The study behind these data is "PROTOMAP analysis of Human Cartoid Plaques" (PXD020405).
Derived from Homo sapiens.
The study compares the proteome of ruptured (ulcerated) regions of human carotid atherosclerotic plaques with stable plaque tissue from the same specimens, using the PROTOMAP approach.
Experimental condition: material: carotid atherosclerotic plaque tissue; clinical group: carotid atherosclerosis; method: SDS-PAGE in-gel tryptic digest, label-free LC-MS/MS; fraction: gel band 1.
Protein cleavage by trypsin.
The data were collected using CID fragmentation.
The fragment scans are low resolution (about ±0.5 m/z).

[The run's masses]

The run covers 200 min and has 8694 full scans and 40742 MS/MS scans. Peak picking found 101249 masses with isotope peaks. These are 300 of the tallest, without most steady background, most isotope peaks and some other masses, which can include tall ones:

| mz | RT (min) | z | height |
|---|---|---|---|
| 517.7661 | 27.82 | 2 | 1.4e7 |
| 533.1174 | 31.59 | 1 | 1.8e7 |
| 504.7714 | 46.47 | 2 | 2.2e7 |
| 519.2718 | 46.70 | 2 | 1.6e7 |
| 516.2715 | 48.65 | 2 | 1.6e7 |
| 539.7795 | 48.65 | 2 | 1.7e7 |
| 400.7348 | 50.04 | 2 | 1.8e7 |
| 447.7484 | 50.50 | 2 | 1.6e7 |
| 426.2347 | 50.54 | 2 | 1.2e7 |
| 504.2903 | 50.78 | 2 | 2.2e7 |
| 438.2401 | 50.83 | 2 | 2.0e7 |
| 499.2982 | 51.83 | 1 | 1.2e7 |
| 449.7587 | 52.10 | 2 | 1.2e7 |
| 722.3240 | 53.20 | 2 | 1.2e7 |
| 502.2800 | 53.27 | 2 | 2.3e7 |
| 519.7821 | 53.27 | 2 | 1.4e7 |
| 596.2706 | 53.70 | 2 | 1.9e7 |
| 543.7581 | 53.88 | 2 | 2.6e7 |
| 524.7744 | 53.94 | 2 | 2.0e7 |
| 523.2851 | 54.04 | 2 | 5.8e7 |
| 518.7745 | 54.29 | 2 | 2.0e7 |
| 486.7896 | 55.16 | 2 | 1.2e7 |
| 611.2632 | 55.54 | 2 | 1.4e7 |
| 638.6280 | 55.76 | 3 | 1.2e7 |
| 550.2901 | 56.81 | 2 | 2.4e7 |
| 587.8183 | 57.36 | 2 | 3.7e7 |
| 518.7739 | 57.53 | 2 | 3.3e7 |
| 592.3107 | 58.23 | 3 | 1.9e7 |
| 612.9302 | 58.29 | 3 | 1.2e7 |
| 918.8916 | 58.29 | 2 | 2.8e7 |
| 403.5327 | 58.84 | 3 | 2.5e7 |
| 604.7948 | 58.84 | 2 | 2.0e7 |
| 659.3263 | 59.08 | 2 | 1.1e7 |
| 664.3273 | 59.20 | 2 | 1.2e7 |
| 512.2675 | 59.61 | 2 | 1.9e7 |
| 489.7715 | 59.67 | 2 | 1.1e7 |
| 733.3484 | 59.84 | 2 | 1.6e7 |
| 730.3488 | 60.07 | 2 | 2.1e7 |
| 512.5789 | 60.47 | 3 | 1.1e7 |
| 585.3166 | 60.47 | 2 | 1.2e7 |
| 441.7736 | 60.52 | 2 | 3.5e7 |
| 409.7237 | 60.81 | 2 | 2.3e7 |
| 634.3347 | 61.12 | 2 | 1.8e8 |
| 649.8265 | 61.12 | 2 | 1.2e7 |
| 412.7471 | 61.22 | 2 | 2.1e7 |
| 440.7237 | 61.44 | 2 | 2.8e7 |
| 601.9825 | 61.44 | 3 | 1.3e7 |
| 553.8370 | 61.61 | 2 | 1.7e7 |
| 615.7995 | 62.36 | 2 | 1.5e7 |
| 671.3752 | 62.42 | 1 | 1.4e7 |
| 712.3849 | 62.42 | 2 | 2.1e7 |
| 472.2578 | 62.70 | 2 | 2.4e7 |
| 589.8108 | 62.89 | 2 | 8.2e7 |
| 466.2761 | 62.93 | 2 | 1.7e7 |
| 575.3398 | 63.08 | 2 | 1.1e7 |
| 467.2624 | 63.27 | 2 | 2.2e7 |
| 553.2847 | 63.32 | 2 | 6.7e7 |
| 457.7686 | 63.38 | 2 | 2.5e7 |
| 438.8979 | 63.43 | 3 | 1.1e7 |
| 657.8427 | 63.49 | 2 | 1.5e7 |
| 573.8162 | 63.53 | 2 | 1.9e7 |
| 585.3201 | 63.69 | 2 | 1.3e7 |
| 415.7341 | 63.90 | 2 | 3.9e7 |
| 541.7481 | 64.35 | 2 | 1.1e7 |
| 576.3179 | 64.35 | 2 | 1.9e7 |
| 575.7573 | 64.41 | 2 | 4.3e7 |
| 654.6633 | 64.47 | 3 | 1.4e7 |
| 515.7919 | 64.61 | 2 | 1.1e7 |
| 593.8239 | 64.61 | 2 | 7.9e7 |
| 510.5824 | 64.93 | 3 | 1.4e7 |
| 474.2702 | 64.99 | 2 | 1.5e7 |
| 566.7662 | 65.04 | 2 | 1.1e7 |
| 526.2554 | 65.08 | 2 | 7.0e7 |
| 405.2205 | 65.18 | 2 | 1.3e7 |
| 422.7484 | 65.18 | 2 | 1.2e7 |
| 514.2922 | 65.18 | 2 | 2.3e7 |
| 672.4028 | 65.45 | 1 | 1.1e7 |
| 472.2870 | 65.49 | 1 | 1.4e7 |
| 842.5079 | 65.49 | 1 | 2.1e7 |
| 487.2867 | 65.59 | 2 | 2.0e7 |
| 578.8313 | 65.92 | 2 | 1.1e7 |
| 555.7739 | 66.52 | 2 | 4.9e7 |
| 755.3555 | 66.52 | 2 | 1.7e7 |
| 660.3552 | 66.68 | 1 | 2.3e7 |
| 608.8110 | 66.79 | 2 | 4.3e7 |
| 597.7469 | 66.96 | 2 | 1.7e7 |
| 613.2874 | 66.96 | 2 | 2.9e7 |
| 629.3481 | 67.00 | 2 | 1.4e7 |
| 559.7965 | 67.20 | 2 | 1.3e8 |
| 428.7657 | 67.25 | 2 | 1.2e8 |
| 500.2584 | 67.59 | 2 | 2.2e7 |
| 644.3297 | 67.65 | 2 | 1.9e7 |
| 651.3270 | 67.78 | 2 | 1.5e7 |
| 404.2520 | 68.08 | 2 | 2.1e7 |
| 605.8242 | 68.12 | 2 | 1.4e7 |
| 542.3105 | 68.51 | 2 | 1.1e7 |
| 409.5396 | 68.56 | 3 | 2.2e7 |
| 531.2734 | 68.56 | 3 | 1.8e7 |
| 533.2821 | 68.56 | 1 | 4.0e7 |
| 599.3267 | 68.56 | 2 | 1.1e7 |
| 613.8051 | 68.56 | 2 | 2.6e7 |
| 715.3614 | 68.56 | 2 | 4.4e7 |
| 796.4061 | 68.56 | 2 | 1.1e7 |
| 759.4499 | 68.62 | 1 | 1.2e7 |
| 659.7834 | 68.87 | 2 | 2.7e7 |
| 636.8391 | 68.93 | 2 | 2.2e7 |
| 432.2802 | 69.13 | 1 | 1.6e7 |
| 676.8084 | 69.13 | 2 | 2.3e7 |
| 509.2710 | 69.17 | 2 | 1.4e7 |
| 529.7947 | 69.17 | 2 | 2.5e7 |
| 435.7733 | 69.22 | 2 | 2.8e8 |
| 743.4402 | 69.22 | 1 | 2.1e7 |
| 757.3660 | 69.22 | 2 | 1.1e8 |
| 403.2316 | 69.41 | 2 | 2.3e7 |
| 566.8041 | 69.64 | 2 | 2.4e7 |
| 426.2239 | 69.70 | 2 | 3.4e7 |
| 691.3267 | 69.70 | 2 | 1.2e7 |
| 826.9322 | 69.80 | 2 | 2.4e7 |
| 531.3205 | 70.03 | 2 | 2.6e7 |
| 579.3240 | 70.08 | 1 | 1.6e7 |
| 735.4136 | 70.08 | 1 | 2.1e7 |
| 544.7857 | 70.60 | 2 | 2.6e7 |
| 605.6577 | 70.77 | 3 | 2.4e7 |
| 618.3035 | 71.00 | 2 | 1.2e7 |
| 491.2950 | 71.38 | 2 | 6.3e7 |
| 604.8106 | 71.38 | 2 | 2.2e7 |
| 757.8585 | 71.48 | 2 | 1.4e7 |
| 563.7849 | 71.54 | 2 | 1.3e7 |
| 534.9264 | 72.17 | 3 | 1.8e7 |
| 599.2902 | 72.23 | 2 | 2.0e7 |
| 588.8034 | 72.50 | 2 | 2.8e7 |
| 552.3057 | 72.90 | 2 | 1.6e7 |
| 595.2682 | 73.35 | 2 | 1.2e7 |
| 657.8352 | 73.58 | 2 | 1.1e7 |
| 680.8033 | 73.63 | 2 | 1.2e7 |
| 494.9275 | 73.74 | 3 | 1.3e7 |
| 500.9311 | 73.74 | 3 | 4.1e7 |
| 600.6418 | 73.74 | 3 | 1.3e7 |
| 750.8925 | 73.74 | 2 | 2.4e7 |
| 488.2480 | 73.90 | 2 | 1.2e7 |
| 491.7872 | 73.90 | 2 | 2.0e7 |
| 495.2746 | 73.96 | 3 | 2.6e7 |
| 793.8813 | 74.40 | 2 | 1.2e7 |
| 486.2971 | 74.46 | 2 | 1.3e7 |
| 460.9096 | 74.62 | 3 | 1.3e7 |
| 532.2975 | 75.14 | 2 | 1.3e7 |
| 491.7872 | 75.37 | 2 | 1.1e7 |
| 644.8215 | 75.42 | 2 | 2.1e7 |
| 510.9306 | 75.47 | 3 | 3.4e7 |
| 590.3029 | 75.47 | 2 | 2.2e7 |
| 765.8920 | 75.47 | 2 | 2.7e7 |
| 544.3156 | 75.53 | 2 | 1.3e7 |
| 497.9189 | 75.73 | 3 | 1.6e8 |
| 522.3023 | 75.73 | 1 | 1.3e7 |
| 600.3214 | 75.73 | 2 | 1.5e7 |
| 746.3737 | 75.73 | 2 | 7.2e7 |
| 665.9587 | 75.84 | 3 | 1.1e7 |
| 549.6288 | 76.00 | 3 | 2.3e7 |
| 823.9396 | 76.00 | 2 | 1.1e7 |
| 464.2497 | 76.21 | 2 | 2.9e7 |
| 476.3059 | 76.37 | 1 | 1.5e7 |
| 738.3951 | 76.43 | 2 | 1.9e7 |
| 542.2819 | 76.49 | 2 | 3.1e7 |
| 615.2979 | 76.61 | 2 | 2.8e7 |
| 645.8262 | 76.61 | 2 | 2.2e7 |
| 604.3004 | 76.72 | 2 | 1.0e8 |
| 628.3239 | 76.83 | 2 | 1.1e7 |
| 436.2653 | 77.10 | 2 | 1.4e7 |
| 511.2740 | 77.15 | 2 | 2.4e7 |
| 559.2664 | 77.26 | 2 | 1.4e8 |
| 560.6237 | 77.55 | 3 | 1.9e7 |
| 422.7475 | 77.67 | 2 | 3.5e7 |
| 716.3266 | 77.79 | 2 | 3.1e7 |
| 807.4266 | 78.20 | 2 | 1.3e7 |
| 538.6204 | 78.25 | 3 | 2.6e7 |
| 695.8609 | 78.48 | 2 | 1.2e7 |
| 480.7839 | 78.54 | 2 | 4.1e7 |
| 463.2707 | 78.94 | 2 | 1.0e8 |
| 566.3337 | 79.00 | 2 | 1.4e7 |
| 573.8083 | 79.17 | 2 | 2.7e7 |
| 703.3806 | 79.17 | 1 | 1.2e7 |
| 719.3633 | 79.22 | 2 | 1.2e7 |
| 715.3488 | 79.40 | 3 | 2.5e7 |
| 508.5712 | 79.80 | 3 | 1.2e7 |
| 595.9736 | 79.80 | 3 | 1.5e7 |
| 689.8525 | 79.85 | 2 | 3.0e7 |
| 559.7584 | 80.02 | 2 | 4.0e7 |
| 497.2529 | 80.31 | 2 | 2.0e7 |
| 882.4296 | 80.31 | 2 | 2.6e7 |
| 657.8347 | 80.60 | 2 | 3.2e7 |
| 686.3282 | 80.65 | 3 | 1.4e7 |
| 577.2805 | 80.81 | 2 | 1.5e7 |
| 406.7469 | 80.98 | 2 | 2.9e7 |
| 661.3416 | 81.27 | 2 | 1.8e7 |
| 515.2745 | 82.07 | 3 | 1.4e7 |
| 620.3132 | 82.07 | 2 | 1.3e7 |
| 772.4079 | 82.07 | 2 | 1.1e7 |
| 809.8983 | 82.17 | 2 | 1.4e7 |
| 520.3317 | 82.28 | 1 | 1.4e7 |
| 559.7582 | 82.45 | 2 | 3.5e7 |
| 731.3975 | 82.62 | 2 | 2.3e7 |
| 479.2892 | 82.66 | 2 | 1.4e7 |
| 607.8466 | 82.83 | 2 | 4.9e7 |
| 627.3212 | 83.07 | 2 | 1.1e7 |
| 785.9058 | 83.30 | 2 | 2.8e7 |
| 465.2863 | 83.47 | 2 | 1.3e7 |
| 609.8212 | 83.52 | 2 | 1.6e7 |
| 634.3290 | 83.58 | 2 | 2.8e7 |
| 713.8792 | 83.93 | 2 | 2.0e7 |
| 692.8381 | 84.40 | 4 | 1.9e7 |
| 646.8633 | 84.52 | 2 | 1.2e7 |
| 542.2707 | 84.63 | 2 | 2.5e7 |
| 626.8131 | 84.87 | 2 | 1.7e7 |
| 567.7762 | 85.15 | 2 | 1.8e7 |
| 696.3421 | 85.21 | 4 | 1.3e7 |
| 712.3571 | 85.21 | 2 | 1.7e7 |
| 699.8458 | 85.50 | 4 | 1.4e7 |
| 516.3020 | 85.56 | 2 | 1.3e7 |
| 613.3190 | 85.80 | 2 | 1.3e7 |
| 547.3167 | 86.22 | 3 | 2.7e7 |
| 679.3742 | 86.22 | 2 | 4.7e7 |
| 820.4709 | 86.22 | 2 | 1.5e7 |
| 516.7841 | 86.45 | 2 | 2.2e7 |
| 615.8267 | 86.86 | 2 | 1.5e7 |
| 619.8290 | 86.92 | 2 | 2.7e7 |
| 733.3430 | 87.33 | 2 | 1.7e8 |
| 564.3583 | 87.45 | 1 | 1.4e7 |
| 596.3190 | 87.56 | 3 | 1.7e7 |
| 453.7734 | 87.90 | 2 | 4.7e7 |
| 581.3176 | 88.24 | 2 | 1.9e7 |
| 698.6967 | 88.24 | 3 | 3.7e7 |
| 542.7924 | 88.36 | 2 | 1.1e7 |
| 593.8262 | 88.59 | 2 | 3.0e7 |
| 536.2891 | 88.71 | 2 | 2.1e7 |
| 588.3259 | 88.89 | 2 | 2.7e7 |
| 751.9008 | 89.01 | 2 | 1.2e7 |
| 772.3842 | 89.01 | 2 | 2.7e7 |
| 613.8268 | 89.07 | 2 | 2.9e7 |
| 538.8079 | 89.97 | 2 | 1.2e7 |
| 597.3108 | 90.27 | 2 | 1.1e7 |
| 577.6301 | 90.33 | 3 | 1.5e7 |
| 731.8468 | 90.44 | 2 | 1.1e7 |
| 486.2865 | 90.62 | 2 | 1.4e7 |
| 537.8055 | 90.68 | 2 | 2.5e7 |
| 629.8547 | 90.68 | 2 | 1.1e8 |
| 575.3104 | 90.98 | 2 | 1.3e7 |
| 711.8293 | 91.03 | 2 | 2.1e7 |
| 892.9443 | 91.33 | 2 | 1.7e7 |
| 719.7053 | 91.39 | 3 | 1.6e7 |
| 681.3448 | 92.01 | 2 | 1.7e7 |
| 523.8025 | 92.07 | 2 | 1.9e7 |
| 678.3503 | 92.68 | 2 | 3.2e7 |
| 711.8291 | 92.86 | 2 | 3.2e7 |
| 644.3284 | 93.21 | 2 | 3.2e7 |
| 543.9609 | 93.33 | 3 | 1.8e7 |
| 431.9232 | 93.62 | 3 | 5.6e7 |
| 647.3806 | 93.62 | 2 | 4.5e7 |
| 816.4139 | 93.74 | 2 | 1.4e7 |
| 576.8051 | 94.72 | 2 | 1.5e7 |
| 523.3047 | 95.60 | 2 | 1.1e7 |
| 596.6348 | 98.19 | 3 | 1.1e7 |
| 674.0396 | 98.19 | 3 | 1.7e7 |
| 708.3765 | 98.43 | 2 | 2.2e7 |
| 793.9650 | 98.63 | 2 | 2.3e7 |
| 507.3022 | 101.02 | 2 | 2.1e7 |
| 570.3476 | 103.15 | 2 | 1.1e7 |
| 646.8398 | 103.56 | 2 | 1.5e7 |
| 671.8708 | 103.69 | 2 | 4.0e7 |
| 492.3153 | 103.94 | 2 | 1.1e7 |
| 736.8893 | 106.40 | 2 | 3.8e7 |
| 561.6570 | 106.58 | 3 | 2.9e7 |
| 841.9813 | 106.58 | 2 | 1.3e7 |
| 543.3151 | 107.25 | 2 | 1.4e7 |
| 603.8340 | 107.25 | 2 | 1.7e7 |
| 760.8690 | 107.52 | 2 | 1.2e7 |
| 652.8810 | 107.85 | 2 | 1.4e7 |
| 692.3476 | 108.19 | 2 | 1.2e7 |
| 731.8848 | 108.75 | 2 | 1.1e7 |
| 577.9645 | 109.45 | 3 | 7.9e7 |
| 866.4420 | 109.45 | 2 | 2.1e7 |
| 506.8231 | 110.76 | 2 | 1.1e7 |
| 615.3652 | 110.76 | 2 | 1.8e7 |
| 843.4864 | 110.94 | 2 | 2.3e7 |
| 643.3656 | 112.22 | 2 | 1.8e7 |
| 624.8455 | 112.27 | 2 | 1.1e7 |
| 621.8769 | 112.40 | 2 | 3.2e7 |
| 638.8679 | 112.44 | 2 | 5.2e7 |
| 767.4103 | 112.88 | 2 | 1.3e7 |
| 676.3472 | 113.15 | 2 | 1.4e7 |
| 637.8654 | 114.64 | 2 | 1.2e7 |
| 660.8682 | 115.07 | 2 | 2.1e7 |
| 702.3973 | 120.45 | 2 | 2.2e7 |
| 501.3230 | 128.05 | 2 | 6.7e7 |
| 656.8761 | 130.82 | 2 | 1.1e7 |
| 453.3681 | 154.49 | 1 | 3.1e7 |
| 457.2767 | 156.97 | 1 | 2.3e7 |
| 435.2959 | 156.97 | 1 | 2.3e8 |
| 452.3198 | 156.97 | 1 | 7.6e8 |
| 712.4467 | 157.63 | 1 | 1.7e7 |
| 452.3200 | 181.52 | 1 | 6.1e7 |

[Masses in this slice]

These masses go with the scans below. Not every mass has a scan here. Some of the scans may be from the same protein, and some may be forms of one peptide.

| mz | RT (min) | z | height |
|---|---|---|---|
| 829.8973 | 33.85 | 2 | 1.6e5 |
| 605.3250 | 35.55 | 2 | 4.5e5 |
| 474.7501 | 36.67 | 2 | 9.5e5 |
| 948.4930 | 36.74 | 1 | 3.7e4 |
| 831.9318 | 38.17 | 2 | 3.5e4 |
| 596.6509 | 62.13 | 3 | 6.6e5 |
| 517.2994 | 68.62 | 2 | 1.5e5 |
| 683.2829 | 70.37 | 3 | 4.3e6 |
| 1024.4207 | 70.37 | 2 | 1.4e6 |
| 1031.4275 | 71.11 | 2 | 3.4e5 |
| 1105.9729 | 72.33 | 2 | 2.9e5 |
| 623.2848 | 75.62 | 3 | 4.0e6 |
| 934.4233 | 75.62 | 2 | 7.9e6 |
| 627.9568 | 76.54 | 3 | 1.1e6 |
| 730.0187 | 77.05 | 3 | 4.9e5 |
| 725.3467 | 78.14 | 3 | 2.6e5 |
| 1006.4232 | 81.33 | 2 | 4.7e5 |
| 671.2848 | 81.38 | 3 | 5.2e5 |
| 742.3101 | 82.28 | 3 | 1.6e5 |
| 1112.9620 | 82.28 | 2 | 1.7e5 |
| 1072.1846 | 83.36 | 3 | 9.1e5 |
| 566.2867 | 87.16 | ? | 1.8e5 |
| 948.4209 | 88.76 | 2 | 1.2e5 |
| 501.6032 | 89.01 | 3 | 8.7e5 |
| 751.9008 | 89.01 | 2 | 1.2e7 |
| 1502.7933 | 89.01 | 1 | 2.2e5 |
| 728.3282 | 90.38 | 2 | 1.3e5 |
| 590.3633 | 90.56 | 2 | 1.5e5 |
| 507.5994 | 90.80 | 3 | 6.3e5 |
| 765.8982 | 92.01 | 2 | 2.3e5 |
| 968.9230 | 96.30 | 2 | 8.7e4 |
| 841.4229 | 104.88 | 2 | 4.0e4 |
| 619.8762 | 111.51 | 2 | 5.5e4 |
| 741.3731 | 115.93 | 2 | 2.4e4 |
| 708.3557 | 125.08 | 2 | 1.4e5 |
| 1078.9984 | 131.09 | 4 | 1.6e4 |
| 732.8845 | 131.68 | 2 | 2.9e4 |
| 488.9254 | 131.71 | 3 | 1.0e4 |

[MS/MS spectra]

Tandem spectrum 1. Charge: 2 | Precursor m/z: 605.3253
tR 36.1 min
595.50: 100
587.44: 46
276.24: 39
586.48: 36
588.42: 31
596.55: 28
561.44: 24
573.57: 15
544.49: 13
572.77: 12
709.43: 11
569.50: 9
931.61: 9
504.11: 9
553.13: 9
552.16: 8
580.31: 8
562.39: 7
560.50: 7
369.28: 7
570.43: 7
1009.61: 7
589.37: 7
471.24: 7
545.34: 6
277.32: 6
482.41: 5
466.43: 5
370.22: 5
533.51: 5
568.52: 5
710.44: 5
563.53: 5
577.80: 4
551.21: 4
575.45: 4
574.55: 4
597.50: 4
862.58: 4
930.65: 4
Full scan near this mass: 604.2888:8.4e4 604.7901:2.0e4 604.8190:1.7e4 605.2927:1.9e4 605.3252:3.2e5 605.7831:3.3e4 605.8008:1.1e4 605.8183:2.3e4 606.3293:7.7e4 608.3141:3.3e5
Rank 1: QSEHRPSLPR picked at isotope +3 (low)
Labelled peaks: y5-H2O++ 276.24, y5 569.50, y5-H2O 551.21, y7 862.58

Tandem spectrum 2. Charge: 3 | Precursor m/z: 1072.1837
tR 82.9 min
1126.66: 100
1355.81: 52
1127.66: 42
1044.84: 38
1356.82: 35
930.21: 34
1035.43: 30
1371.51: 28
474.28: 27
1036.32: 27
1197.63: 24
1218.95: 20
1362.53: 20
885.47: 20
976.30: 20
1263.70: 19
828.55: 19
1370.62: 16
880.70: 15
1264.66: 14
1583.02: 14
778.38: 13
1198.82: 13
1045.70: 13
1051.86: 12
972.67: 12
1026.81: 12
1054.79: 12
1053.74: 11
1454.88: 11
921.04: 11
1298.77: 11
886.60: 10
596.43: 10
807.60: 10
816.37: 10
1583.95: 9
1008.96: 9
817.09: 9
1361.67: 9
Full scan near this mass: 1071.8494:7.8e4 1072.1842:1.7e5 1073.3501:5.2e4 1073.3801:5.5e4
Rank 1: not identified

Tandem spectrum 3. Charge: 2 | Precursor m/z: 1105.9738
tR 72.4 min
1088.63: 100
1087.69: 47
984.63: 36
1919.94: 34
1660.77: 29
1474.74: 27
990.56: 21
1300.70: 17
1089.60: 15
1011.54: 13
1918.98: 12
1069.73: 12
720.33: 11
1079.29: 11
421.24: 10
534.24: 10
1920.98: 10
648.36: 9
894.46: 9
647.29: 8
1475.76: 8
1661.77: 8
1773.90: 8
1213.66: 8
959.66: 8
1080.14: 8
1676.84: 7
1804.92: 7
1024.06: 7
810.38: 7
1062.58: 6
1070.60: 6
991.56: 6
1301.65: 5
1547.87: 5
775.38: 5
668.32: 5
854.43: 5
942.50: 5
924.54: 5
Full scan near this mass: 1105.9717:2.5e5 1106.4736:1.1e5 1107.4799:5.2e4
Rank 1: QDGHLWC(pam)STTSNYEQDQK (fairly high)
Labelled peaks: y16++ 984.63, b16-NH3 1919.94, y13 1660.77, y12 1474.74, y11 1300.70, y8 1011.54, b16-H2O 1918.98, b6-NH3 720.33, b4-NH3 421.24, b5-NH3 534.24, b16-NH3 isotope 1920.98, b7-NH3 894.46, y5 647.29, y12 isotope 1475.76, y13 isotope 1661.77, y14 1773.90, y10 1213.66, b14-NH3 1676.84, b15-NH3 1804.92, b17-H2O++ 1024.06, y6 810.38, y11 isotope 1301.65, b13-NH3 1547.87, y7 924.54

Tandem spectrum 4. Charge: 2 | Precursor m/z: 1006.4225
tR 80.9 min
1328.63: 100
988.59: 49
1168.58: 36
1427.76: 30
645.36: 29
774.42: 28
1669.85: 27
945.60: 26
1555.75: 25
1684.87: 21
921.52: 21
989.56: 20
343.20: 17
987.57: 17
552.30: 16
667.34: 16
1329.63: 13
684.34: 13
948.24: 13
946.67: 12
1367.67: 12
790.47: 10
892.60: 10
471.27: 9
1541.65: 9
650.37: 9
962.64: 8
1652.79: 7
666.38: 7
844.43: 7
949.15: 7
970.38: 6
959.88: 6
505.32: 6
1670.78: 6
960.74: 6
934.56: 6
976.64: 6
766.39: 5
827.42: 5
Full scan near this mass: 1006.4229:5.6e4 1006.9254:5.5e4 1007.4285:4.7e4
Rank 1: NNVEQVC(cam)C(cam)SFEC(pam)QPAR (fairly high)
Labelled peaks: y10 1328.63, y9 1168.58, y11 1427.76, y5 645.36, y6 774.42, b13 1669.85, y12 1555.75, y13 1684.87, y7 921.52, y3 343.20, b8-NH3 987.57, b6-NH3 667.34, y10 isotope 1329.63, b6 684.34, b11 1367.67, y14++ 892.60, y4 471.27, b12 1541.65, b13-NH3 1652.79, b6-H2O 666.38, b7 844.43, b13 isotope 1670.78, b7-NH3 827.42

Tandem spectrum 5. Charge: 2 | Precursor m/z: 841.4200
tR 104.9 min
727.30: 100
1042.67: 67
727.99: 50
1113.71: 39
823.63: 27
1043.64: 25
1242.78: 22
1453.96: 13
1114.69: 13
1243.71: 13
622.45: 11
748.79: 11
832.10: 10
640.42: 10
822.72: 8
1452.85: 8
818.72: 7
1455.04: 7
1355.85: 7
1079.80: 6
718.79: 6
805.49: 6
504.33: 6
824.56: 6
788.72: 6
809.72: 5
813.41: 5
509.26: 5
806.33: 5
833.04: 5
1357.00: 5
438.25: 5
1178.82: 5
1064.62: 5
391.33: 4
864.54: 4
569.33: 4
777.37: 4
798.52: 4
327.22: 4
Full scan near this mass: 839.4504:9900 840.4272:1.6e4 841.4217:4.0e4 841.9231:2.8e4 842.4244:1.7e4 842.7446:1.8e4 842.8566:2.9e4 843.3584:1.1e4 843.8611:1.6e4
Rank 1: GPGDLEAPS(fo)NLVISER (very low)
Labelled peaks: y13-H2O++ 727.30, y9 1042.67, y10 1113.71, y9 isotope 1043.64, y11 1242.78, y13-NH3 1453.96, y10 isotope 1114.69, y11 isotope 1243.71, b7 640.42, y13-H2O 1452.85, y13-NH3 isotope 1455.04, y12 1355.85, b11 1079.80, y4 504.33, y12 isotope 1357.00, b12 1178.82, y3 391.33, b6 569.33, b4 327.22

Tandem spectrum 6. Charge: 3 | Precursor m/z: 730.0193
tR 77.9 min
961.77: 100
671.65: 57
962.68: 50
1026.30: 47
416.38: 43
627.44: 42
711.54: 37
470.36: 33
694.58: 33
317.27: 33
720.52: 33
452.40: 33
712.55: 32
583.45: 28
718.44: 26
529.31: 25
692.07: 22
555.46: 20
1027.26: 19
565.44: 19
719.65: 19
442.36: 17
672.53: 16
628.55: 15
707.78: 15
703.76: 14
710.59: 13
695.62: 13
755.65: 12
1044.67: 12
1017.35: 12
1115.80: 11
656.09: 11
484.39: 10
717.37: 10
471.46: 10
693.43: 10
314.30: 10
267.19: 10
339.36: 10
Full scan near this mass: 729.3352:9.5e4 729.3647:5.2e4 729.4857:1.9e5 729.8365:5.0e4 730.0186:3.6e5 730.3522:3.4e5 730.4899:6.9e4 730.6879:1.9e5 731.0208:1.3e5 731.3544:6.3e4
Rank 1: unassigned

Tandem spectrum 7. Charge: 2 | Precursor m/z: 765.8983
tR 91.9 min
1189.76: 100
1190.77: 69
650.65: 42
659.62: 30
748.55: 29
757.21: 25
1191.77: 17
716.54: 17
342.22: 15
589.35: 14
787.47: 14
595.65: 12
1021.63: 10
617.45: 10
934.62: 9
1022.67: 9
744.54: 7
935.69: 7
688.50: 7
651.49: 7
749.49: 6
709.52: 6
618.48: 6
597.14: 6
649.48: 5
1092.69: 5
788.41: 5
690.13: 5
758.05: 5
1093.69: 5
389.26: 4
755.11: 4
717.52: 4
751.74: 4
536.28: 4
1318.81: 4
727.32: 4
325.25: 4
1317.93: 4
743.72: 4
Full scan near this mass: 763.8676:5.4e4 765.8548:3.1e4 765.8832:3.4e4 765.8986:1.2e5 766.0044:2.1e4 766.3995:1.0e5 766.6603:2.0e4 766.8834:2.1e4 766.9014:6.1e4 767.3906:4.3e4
Rank 1: VNQPASFAVS(fo)LNGAK (medium)
Labelled peaks: y12 1189.76, y12 isotope 1190.77, y13-H2O++ 650.65, y13++ 659.62, precursor-H2O++ 757.21, y7 716.54, b3 342.22, y8 787.47, y12++ 595.65, y10 1021.63, y6 617.45, y9 934.62, b7 744.54, y11 1092.69, y8 isotope 788.41, y11 isotope 1093.69, y4 389.26, y7 isotope 717.52, b3-NH3 325.25, y13 1317.93

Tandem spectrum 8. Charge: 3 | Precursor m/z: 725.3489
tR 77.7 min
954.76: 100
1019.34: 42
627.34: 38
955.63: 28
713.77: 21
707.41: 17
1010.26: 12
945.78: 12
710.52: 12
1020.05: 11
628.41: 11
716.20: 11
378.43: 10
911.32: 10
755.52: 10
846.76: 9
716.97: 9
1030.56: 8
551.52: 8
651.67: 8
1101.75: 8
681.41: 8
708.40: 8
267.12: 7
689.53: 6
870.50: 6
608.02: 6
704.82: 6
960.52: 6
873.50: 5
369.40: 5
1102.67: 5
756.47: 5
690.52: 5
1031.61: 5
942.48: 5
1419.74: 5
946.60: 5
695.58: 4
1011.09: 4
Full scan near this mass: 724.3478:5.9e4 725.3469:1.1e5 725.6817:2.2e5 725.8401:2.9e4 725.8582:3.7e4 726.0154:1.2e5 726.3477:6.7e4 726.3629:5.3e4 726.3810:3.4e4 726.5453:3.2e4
Rank 1: HESENLYSIAC(cam)DKPQQVR (high)
Labelled peaks: y16++ 954.76, y17++ 1019.34, y5 627.34, y17-H2O++ 1010.26, y16-H2O++ 945.78, b12++ or b6 710.52, y5 isotope 628.41, y6++ 378.43, y15++ 911.32, y6 755.52, y14++ 846.76, y8 1030.56, y9++ 551.52, y11++ 651.67, y9 1101.75, b2 267.12, y7 870.50, b8 960.52, b7 873.50, y9 isotope 1102.67, y6 isotope 756.47, y8 isotope 1031.61, b12 1419.74

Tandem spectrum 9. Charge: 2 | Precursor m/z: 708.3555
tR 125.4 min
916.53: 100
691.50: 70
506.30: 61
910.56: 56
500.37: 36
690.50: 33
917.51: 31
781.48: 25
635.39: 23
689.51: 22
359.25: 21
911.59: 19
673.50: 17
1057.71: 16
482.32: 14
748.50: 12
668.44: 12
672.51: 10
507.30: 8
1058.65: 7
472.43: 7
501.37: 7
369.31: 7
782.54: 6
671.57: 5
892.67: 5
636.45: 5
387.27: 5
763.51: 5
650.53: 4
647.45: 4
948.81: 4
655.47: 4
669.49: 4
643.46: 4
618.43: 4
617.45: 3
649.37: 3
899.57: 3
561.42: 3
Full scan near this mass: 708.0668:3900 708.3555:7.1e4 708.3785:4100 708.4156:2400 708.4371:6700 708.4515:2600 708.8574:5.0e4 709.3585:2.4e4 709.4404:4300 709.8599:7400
Rank 1: none found

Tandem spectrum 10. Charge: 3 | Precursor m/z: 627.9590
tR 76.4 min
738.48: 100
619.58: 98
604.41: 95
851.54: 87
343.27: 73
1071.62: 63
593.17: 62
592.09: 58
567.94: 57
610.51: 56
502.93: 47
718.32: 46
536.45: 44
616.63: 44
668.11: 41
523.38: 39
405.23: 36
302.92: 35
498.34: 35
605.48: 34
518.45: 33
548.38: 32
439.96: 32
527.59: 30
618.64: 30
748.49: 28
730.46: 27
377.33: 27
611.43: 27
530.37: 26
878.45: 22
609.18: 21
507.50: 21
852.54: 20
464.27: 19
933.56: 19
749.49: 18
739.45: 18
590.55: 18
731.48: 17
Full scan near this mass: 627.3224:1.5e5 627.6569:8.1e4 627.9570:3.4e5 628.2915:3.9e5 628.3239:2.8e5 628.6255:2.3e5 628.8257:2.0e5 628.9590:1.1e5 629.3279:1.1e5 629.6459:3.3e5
Rank 1: SPYTVTVGQAC(cam)NPSAC(cam)R(me) (very low)
Labelled peaks: y5 604.41, y10++ 567.94, b10++ 502.93, y6 718.32, y12++ 668.11, y5++ 302.92, y5 isotope 605.48, b5 548.38, y7++ 439.96, b7 748.49, b7-H2O 730.46, b5-H2O or y9-H2O++ 530.37, y7 878.45, y4 507.50, b9 933.56

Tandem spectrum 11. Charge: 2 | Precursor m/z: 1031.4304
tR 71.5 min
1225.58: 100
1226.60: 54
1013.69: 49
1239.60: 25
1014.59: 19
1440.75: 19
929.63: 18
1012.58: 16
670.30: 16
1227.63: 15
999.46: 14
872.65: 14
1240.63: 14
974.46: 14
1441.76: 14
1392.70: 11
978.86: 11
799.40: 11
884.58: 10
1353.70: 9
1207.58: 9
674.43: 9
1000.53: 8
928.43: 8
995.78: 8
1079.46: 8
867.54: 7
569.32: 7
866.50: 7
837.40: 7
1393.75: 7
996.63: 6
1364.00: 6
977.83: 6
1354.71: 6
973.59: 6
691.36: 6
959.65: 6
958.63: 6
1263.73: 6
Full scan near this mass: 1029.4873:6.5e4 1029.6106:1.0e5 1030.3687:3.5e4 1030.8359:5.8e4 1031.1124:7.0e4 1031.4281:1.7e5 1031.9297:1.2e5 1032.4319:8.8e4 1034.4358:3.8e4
Rank 1: GFNC(pam)ESKPEAEETC(cam)FDK (medium)
Labelled peaks: y10 1225.58, y10 isotope 1226.60, y12 1440.75, y15++ 929.63, y5 670.30, y8 999.46, y14++ 872.65, y12 isotope 1441.76, b12 1392.70, y6 799.40, y11 1353.70, y10-H2O 1207.58, y8 isotope 1000.53, y7 928.43, y4 569.32, b7 837.40, b12 isotope 1393.75, y11 isotope 1354.71, b6-H2O 691.36, b16++ 958.63, b11 1263.73

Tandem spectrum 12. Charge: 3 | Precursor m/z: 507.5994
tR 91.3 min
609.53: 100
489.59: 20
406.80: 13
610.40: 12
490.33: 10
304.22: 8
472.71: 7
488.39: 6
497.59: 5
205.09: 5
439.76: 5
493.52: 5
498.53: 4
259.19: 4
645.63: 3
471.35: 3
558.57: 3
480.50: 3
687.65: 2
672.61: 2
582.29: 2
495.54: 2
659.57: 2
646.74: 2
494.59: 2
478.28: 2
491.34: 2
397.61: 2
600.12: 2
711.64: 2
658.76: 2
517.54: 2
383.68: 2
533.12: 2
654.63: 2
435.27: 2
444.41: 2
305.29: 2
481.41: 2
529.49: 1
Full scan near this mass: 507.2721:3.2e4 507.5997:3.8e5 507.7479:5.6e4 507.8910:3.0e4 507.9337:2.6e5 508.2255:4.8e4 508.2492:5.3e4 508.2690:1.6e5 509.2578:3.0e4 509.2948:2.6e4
Rank 1: DLKVSDITRGSC(pam)R (very low); else FGVPSPSTLEPHPR (very low)
The evidence is split between these peptides.
Labelled peaks under the best match: y8++ 489.59

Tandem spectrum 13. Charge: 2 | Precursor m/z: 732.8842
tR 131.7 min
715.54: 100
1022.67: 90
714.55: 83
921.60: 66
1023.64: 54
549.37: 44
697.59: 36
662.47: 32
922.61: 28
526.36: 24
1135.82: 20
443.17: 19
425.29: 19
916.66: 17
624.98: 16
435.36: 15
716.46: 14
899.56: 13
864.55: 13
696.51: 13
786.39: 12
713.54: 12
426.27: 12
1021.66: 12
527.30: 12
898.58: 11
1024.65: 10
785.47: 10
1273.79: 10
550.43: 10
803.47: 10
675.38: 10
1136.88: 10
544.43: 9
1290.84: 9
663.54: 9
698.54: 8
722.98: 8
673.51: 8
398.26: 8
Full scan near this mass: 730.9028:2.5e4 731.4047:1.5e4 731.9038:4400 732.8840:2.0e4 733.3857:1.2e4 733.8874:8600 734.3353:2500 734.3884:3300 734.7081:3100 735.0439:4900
Rank 1: GGNTLTGMALNFIR (high)
Labelled peaks: y6-H2O 715.54, y9 1022.67, y8 921.60, y9 isotope 1023.64, y4 549.37, y5 662.47, y8 isotope 922.61, b6-H2O 526.36, y10 1135.82, b5 443.17, b5-H2O 425.29, b10 916.66, y3 435.36, b10-NH3 899.56, y7 864.55, b9-NH3 786.39, b10-H2O 898.58, b9-H2O 785.47, b13-NH3 1273.79, y4 isotope 550.43, b9 803.47, y10 isotope 1136.88, b6 544.43, b13 1290.84, y5 isotope 663.54

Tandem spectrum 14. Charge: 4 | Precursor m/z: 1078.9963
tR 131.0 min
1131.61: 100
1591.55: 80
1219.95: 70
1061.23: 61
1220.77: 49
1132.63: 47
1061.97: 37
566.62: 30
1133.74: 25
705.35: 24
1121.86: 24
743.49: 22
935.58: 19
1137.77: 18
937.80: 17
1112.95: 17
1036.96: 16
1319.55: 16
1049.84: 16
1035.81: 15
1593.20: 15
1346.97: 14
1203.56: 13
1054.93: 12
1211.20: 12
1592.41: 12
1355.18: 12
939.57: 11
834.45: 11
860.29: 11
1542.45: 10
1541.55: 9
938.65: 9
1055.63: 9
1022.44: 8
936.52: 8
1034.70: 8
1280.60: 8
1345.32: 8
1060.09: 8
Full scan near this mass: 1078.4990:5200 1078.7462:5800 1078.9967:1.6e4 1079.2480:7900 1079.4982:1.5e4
Rank 1: unassigned

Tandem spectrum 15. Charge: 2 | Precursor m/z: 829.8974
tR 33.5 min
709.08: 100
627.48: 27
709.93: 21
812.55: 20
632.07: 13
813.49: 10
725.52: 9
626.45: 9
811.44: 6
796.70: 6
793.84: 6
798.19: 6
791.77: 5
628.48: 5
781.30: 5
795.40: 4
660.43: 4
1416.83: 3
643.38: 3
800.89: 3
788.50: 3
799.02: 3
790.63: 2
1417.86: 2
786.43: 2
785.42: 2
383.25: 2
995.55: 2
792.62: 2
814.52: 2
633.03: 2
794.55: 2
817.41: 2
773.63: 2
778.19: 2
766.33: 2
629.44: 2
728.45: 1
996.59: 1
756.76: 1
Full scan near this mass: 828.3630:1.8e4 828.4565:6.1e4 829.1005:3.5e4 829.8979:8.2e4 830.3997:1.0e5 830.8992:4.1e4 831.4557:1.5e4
Rank 1: NQPGPP(ox)GPP(ox)GPP(ox)GSAGAR (very low)
Labelled peaks: y16++ 709.08, y14++ 632.07, y15++ 660.43, y16 1416.83, y16 isotope 1417.86, y9 785.42, y11 995.55, y8 728.45, y11 isotope 996.59

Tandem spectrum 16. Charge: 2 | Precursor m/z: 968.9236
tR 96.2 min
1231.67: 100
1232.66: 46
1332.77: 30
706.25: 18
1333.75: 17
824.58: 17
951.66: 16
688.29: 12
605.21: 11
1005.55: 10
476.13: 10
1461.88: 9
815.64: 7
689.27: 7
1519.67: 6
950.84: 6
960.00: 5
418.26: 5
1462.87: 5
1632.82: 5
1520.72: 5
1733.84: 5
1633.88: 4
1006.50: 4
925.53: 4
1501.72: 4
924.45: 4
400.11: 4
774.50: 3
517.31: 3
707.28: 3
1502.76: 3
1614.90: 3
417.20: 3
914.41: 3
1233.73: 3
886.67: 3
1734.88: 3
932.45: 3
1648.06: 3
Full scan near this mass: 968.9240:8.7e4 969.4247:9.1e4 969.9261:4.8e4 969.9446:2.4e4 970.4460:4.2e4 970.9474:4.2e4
Rank 1: C(cam)EWETPEGC(pam)EQVLTGK (medium)
Labelled peaks: y11 1231.67, y11 isotope 1232.66, y12 1332.77, b5 706.25, y12 isotope 1333.75, y14++ 824.58, b5-H2O 688.29, b4 605.21, y9 1005.55, b3 476.13, y13 1461.88, y14-H2O++ 815.64, b5-H2O isotope 689.27, b12 1519.67, precursor-H2O++ 960.00, y4 418.26, y13 isotope 1462.87, b13 1632.82, b12 isotope 1520.72, b14 1733.84, b13 isotope 1633.88, y9 isotope 1006.50, b12-H2O 1501.72, y7 774.50, y5 517.31, b5 isotope 707.28, b13-H2O 1614.90, b7-H2O 914.41, b14 isotope 1734.88, b7 932.45

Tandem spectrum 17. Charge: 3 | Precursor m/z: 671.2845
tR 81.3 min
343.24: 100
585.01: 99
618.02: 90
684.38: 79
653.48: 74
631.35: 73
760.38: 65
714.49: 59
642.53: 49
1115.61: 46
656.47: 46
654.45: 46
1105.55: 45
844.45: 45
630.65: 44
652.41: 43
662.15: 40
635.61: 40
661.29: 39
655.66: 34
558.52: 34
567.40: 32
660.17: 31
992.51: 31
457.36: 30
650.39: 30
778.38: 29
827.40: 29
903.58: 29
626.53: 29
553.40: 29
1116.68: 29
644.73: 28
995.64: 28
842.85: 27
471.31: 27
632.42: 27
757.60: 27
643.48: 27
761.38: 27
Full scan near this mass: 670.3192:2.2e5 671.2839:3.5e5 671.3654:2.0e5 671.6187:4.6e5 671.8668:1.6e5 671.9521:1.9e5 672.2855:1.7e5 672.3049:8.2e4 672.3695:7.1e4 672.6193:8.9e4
The same neutral mass as scan 4, at another charge and at about the same time. A modification may sit on another residue here, which would move the fragments between the two sites. Recurring here: scan 4's b6, b7, y3 and y4.
Rank 1: NNVEQVC(cam)C(pam)SFEC(cam)QPAR (medium)
Labelled peaks: y3 343.24, y9++ 585.01, b10-H2O++ 618.02, b6 684.38, y5 631.35, y6 760.38, y11++ 714.49, b9 1105.55, b7 844.45, b4 457.36, y12++ 778.38, b7-NH3 827.40, b9++ 553.40, y13++ 842.85, y4 471.31, y5 isotope 632.42, y6 isotope 761.38

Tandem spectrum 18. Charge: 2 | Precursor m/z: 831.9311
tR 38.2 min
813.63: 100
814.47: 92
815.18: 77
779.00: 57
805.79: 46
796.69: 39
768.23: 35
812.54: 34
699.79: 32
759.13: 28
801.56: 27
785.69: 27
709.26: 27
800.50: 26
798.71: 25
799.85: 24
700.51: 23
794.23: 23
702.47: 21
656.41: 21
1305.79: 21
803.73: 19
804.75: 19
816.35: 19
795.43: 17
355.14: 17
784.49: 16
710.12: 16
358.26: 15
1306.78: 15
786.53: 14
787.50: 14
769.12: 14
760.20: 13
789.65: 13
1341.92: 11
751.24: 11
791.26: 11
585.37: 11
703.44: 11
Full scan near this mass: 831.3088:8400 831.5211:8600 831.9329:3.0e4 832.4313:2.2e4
Rank 1: (fo)-VHGPGIQSGTTNKPNK (low)
Labelled peaks: y15++ 768.23, y14++ 699.79, b15++ 759.13, b13 1305.79, y7-H2O 784.49, y3 358.26, b13 isotope 1306.78, y13 1341.92

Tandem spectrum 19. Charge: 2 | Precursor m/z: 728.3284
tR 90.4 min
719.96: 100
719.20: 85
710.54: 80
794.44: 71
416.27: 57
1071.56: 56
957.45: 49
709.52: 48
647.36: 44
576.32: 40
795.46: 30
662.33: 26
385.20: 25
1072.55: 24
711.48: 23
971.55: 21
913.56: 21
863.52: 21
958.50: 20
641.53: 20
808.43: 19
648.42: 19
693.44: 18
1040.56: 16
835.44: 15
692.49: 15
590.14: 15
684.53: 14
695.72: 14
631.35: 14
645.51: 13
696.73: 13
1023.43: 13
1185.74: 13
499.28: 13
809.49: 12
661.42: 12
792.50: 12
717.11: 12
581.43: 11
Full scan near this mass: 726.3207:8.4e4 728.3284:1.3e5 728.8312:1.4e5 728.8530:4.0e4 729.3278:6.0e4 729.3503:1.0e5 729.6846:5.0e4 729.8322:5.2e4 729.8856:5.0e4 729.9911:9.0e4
Rank 1: C(pam)PLNYFAC(cam)PSGR (fairly high)
Labelled peaks: precursor-H2O++ 719.20, y7 794.44, y4 416.27, y9 1071.56, y8 957.45, y6 647.36, y5 576.32, y7 isotope 795.46, b5 662.33, b3 385.20, y9 isotope 1072.55, b7-NH3 863.52, y8 isotope 958.50, y11++ 641.53, y6 isotope 648.42, b8 1040.56, b8-NH3 1023.43, b4 499.28

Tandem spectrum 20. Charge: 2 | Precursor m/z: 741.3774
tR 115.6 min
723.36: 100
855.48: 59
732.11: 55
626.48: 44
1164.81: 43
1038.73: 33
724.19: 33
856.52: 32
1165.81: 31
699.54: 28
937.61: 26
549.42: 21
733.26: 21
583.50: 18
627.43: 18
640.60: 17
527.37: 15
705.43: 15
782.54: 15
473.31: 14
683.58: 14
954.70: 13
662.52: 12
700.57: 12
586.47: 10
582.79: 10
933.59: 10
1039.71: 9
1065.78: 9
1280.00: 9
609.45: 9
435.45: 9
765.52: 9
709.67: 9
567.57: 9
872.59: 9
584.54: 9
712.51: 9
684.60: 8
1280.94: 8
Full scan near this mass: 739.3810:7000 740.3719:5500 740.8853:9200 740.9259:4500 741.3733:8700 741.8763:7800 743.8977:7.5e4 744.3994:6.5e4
Relative to scan 13, the neutral mass is about 16.99 Da heavier. Shared peaks include that scan's y3, y4 and y5. Shifted by that mass: scan 13's b10 to 933.59.
Rank 1: GGN(deam)TLTGM(ox)ALNFIR (medium)
Labelled peaks: precursor-H2O++ 732.11, y9 1038.73, y8 937.61, y4 549.42, b6-H2O 527.37, y5 662.52, b10 933.59, y9 isotope 1039.71, y3 435.45, y10-H2O++ 567.57

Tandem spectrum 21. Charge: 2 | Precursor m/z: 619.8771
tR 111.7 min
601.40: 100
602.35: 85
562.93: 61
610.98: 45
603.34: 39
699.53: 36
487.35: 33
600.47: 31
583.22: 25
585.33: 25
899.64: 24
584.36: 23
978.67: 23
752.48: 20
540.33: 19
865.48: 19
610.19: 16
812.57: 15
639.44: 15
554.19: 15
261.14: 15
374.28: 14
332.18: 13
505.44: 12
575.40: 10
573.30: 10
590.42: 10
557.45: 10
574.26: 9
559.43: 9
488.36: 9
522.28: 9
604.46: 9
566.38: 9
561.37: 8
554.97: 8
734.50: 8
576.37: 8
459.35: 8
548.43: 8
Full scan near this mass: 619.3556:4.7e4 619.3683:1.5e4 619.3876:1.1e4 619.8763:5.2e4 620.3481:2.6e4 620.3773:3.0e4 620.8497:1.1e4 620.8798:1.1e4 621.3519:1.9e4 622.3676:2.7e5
Rank 1: GGPQSLVILLNK (high)
Labelled peaks: y10++ 562.93, precursor-H2O++ 610.98, y6 699.53, y4 487.35, y5 600.47, y8 899.64, b10 978.67, b8 752.48, b6 540.33, b9 865.48, y7 812.57, b7 639.44, y2 261.14, y3 374.28, y4 isotope 488.36, b6-H2O 522.28, b8-H2O 734.50

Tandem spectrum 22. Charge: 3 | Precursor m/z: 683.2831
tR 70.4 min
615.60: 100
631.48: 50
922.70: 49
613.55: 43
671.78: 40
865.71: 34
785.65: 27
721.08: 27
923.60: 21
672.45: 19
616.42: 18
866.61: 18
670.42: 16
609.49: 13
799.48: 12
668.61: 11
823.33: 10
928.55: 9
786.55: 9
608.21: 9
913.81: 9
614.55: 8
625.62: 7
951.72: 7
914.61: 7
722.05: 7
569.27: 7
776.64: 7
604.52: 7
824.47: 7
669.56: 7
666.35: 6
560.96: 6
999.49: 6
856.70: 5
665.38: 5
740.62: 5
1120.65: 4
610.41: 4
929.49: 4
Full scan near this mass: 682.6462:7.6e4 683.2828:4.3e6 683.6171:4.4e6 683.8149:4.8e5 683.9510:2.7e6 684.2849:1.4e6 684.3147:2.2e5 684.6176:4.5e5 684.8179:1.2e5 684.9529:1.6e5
Rank 1: GFNC(cam)ESKPEAEETC(cam)FDK (high)
Labelled peaks: y15+++ 615.60, y15++ 922.70, y10++ 613.55, y14++ 865.71, y13++ 785.65, y12++ 721.08, y5 670.42, y6 799.48, y11-H2O++ 668.61, b7 823.33, y7 928.55, b5 608.21, b11++ 625.62, b16++ 951.72, y4 569.27, b7 isotope 824.47, b10++ 560.96, y8 999.49, b13++ 740.62, b10 1120.65, y7 isotope 929.49

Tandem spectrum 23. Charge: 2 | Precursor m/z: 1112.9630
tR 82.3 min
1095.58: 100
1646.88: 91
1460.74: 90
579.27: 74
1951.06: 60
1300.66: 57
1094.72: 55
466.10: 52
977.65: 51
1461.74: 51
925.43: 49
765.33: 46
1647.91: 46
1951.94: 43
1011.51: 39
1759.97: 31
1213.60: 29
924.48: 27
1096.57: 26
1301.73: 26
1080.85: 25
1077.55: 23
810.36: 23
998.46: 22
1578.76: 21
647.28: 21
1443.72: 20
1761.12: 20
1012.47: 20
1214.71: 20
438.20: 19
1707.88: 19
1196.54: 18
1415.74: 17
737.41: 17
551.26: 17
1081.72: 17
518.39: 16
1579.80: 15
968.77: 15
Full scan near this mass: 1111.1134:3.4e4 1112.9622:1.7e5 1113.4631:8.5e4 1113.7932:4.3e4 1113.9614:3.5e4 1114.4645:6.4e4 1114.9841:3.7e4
Relative to scan 3, this peptide measures about 13.98 Da heavier. Recurring here: that scan's y5, y6, y7, y8, y10 and y11.
Rank 1: (fo)-QDGHLWC(cam)STTSNYEQDQK (fairly high)
Labelled peaks: b9-H2O or y9-NH3 1095.58, y13 1646.88, y12 1460.74, b5 579.27, b16 1951.06, y11 1300.66, b4 466.10, y16++ 977.65, y12 isotope 1461.74, b7 925.43, b6 765.33, y13 isotope 1647.91, b16 isotope 1951.94, y8 1011.51, y14 1759.97, y10 1213.60, y7 924.48, y6 810.36, b13 1578.76, y5 647.28, y12-NH3 1443.72, y14 isotope 1761.12, y10 isotope 1214.71, a4 438.20, b14 1707.88, b10-H2O or y10-NH3 1196.54, b12 1415.74, a6 737.41, a5 551.26, y4 518.39, b13 isotope 1579.80, y16-H2O++ 968.77

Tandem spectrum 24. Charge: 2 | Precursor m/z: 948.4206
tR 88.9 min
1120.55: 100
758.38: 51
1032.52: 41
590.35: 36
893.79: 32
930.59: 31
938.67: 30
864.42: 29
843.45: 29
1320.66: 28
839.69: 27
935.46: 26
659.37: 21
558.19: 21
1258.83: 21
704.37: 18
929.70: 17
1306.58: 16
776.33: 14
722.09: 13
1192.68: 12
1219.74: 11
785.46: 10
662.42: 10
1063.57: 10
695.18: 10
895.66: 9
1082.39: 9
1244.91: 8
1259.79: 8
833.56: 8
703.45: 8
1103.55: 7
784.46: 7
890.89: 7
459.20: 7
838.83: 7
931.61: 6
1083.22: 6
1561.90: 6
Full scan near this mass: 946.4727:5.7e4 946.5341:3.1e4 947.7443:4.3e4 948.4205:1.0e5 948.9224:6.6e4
Rank 1: (fo)-SPYTVTVGQAC(cam)NPSAC(cam)R (medium); else S(fo)PYTVTVGQAC(cam)NPSAC(cam)R (very low)
Same sequence; the site is what is uncertain.
Labelled peaks under the best match: y10 1120.55, b7-H2O 758.38, b10 1032.52, y5 590.35, y7 864.42, y12 1320.66, y8 935.46, b6-H2O 659.37, b5-H2O 558.19, y6 704.37, b12 1306.58, b7 776.33, b11 1192.68, y11 1219.74, y9 1063.57, b8 833.56, y10-NH3 1103.55, y16++ 890.89, b4-H2O 459.20, b15 1561.90

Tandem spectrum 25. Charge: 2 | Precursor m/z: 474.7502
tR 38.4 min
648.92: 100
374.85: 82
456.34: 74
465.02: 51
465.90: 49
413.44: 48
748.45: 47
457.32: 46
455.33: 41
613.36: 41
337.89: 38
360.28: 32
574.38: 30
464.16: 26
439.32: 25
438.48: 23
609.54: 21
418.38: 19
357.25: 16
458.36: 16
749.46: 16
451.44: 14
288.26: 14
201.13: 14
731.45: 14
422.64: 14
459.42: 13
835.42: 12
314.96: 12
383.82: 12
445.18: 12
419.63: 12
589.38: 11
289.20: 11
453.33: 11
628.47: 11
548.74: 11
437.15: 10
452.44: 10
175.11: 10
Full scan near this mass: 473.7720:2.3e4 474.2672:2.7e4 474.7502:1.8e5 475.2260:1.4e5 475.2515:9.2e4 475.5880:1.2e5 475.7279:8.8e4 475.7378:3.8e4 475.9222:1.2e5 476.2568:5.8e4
Rank 1: ISC(pam)TIANR (fairly high)
Labelled peaks: y6++ 374.85, y6 748.45, y3 360.28, y5 574.38, y7++ 418.38, b3-H2O 357.25, y6 isotope 749.46, b2 201.13, y7 835.42, b5 589.38, y2 289.20, y1 175.11

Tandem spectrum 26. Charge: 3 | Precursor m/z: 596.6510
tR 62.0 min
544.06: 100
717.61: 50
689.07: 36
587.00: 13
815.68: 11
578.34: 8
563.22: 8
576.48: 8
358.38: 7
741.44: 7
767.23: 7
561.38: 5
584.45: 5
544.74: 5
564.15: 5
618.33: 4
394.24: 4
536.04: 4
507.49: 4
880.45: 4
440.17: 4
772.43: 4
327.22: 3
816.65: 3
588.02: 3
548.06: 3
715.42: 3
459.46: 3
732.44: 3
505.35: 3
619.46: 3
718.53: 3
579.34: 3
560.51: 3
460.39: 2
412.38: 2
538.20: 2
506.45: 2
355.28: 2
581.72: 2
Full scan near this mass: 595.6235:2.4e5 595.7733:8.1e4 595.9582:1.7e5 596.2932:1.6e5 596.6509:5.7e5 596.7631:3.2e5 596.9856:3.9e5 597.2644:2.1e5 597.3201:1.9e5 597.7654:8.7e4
Rank 1: TGPVGPQGPAGKP(ox)GPEGLR (very low); else TGPVGPQGPAGKPGP(ox)EGLR (very low)
Same sequence; the site is what is uncertain.
Labelled peaks under the best match: y17+++ 544.06, y15++ 717.61, y14++ 689.07, y17++ 815.68, y12++ 576.48, y7 741.44, b5-H2O 394.24, b4 355.28

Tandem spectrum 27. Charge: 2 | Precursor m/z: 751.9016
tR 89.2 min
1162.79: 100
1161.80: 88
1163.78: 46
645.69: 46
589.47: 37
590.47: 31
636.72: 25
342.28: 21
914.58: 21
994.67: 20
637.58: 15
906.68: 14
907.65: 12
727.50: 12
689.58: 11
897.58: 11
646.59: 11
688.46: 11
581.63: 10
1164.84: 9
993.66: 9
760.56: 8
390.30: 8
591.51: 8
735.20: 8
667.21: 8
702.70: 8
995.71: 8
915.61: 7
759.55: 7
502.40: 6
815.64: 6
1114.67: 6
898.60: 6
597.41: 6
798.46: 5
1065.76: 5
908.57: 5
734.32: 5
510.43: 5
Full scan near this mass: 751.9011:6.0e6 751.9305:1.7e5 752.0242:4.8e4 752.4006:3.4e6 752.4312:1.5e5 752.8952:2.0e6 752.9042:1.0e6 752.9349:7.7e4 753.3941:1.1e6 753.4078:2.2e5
Rank 1: VNQPASFAVSLNGAK (high)
Labelled peaks: y12 1161.80, y13++ 645.69, y6 589.47, b3 342.28, b9 914.58, y9 906.68, b7-NH3 727.50, b9-NH3 897.58, y7 688.46, y12++ 581.63, y10 993.66, y14++ 702.70, b9 isotope 915.61, y8 759.55, y5 502.40, b8 815.64, b11 1114.67, b9-NH3 isotope 898.60, b6 597.41, b8-NH3 798.46, b5 510.43

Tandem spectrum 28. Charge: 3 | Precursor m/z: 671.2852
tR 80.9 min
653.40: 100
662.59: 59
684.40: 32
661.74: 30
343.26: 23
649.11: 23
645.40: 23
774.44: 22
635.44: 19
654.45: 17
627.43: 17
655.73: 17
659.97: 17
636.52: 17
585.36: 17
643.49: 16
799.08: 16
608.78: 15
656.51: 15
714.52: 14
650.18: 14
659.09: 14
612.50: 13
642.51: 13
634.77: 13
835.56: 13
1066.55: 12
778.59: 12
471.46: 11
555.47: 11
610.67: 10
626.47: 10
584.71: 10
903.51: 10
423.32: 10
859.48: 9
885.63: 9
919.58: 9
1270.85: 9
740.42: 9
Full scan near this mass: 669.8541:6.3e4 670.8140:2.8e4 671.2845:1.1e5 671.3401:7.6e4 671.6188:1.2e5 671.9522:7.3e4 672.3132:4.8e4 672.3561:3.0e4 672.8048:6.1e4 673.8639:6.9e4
Same neutral mass as scan 4, in a different charge state and at about the same time. Shared peaks include that scan's y3, y4, y5 and y6.
Rank 1: NNVEQVC(cam)C(cam)SFEC(pam)QPAR (fairly high)
Labelled peaks: b6 or b11++ 684.40, y3 343.26, y5 645.40, y6 774.44, y5-H2O 627.43, b5 585.36, y11++ 714.52, b13++ 835.56, y12++ 778.59, y4 471.46, y9++ 584.71, y7-H2O 903.51, b15++ 919.58

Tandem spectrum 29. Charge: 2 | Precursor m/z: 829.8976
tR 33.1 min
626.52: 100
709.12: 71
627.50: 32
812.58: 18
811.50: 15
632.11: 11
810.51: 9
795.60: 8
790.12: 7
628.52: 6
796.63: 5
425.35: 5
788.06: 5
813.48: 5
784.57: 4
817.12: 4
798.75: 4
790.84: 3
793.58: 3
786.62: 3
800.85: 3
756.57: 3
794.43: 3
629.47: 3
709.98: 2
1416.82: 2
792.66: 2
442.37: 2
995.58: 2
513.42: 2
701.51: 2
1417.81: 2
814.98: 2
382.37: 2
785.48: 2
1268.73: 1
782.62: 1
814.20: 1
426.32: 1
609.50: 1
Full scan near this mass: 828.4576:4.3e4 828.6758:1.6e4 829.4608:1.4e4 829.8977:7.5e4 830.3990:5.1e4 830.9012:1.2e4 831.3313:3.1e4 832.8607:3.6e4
Rank 1: no peptide assigned

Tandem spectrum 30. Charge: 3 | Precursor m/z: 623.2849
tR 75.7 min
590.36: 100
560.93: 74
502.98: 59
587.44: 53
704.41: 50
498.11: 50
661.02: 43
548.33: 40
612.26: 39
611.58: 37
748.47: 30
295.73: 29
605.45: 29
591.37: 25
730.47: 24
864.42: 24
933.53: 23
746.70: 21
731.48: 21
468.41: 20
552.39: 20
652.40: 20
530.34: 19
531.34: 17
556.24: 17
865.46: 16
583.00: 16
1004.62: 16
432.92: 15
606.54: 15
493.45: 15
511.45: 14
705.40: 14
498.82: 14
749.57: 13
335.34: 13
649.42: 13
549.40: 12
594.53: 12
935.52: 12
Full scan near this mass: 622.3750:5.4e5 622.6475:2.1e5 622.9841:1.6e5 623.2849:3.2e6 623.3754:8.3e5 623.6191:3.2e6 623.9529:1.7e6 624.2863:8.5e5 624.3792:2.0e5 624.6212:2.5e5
Rank 1: SPYTVTVGQAC(cam)NPSAC(cam)R (high)
Labelled peaks: y5 590.36, y10++ 560.93, b10++ 502.98, y6 704.41, y12++ 661.02, b5 548.33, b7 748.47, y5++ 295.73, y5 isotope 591.37, b7-H2O 730.47, y7 864.42, b9 933.53, y8++ 468.41, b5-H2O 530.34, y7 isotope 865.46, b11++ 583.00, b10 1004.62, y7++ 432.92, y6 isotope 705.40, b7 isotope 749.57, y2 335.34, b6 649.42, b5 isotope 549.40, y8 935.52

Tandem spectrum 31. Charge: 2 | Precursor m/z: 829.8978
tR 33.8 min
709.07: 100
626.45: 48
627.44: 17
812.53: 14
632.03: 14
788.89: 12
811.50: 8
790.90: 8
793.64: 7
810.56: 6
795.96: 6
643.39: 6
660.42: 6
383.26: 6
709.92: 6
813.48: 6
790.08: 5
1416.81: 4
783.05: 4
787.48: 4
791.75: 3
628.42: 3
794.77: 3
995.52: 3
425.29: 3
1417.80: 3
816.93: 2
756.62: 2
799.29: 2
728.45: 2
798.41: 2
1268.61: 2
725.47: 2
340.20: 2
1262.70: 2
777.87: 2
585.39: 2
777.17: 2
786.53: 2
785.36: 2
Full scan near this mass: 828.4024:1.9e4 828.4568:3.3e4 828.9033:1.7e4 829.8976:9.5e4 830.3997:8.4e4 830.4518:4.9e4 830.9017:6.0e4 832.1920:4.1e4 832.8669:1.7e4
Rank 1: NQPGPP(ox)GPP(ox)GPP(ox)GSAGAR (very low); else NQPGPP(ox)GP(ox)PGPP(ox)GSAGAR (very low)
Same sequence; the site is what is uncertain.
Labelled peaks under the best match: y16++ 709.07, y14++ 632.03, y15++ 660.42, y16 1416.81, y11 995.52, y16 isotope 1417.80, y8 728.45, b14-NH3 1268.61, b3 340.20, y9 785.36

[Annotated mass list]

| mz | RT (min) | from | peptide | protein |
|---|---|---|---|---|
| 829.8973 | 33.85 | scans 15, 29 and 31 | NQPGPP(ox)GPP(ox)GPP(ox)GSAGAR (only a guess) | COL12A1, if the peptide is right |
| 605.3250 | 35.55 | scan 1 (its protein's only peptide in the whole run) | QSEHRPSLPR picked at isotope +3 (only a guess) | IRAG2, if the peptide is right (rests on one peptide) |
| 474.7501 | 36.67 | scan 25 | ISC(pam)TIANR | FN1 |
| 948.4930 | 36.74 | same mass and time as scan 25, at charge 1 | ISC(pam)TIANR | FN1 |
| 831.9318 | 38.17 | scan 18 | (fo)-VHGPGIQSGTTNKPNK (only a guess) | FLNA, if the peptide is right |
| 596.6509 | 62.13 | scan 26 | TGPVGPQGPAGKP(ox)GPEGLR (only a guess) | COL11A1, if the peptide is right |
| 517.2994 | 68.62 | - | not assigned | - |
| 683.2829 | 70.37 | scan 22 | GFNC(cam)ESKPEAEETC(cam)FDK | FN1 |
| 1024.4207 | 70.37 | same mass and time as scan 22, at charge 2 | GFNC(cam)ESKPEAEETC(cam)FDK | FN1 |
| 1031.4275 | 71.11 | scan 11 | GFNC(pam)ESKPEAEETC(cam)FDK (uncertain) | FN1, if the peptide is right |
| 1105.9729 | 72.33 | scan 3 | QDGHLWC(pam)STTSNYEQDQK | FN1 |
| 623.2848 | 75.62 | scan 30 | SPYTVTVGQAC(cam)NPSAC(cam)R | FLNA |
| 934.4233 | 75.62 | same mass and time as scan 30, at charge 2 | SPYTVTVGQAC(cam)NPSAC(cam)R | FLNA |
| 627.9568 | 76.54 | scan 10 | SPYTVTVGQAC(cam)NPSAC(cam)R(me) (only a guess) | FLNA, if the peptide is right |
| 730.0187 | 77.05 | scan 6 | not assigned | - |
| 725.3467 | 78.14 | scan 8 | HESENLYSIAC(cam)DKPQQVR | COL6A2 |
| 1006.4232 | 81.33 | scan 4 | NNVEQVC(cam)C(cam)SFEC(pam)QPAR | COL6A1 |
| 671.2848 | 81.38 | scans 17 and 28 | NNVEQVC(cam)C(cam)SFEC(pam)QPAR | COL6A1 |
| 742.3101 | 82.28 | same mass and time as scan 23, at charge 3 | (fo)-QDGHLWC(cam)STTSNYEQDQK | FN1 |
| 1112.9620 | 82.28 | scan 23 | (fo)-QDGHLWC(cam)STTSNYEQDQK | FN1 |
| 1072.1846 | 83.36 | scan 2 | not assigned | - |
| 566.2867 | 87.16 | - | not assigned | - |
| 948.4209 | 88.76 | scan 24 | (fo)-SPYTVTVGQAC(cam)NPSAC(cam)R (site uncertain) | FLNA |
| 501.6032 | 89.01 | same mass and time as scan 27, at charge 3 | VNQPASFAVSLNGAK | FLNA |
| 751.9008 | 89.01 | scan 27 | VNQPASFAVSLNGAK | FLNA |
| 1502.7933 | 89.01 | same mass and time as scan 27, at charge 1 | VNQPASFAVSLNGAK | FLNA |
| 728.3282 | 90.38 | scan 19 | C(pam)PLNYFAC(cam)PSGR | LRP1 |
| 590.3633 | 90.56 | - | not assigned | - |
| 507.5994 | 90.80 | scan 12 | DLKVSDITRGSC(pam)R (only a guess) | TTN, if the peptide is right |
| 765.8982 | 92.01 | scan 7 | VNQPASFAVS(fo)LNGAK (uncertain) | FLNA, if the peptide is right |
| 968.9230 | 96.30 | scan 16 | C(cam)EWETPEGC(pam)EQVLTGK (uncertain) | C4BPA, if the peptide is right |
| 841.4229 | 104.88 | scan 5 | GPGDLEAPS(fo)NLVISER (only a guess) | COL12A1, if the peptide is right |
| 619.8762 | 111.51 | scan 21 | GGPQSLVILLNK | HMCN1 |
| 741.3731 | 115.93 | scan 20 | GGN(deam)TLTGM(ox)ALNFIR (uncertain) | COL12A1, if the peptide is right |
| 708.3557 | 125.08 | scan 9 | not assigned | - |
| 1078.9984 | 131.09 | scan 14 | not assigned | - |
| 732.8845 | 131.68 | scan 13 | GGNTLTGMALNFIR | COL12A1 |
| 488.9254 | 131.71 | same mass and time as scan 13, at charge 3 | GGNTLTGMALNFIR | COL12A1 |

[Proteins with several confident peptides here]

- Scans 3, 22, 23 and 25: 3 peptides of Fibronectin (FN1, P02751). These scans cover residues 84-100, 133-140 and 380-397 of its 2477 residues. Scan 11 may belong here too.
- Scans 24, 27 and 30: 2 peptides of Filamin-A (FLNA, P21333). These scans cover residues 468-484 and 2347-2361 of its 2647 residues. Scans 7, 10 and 18 may belong here too.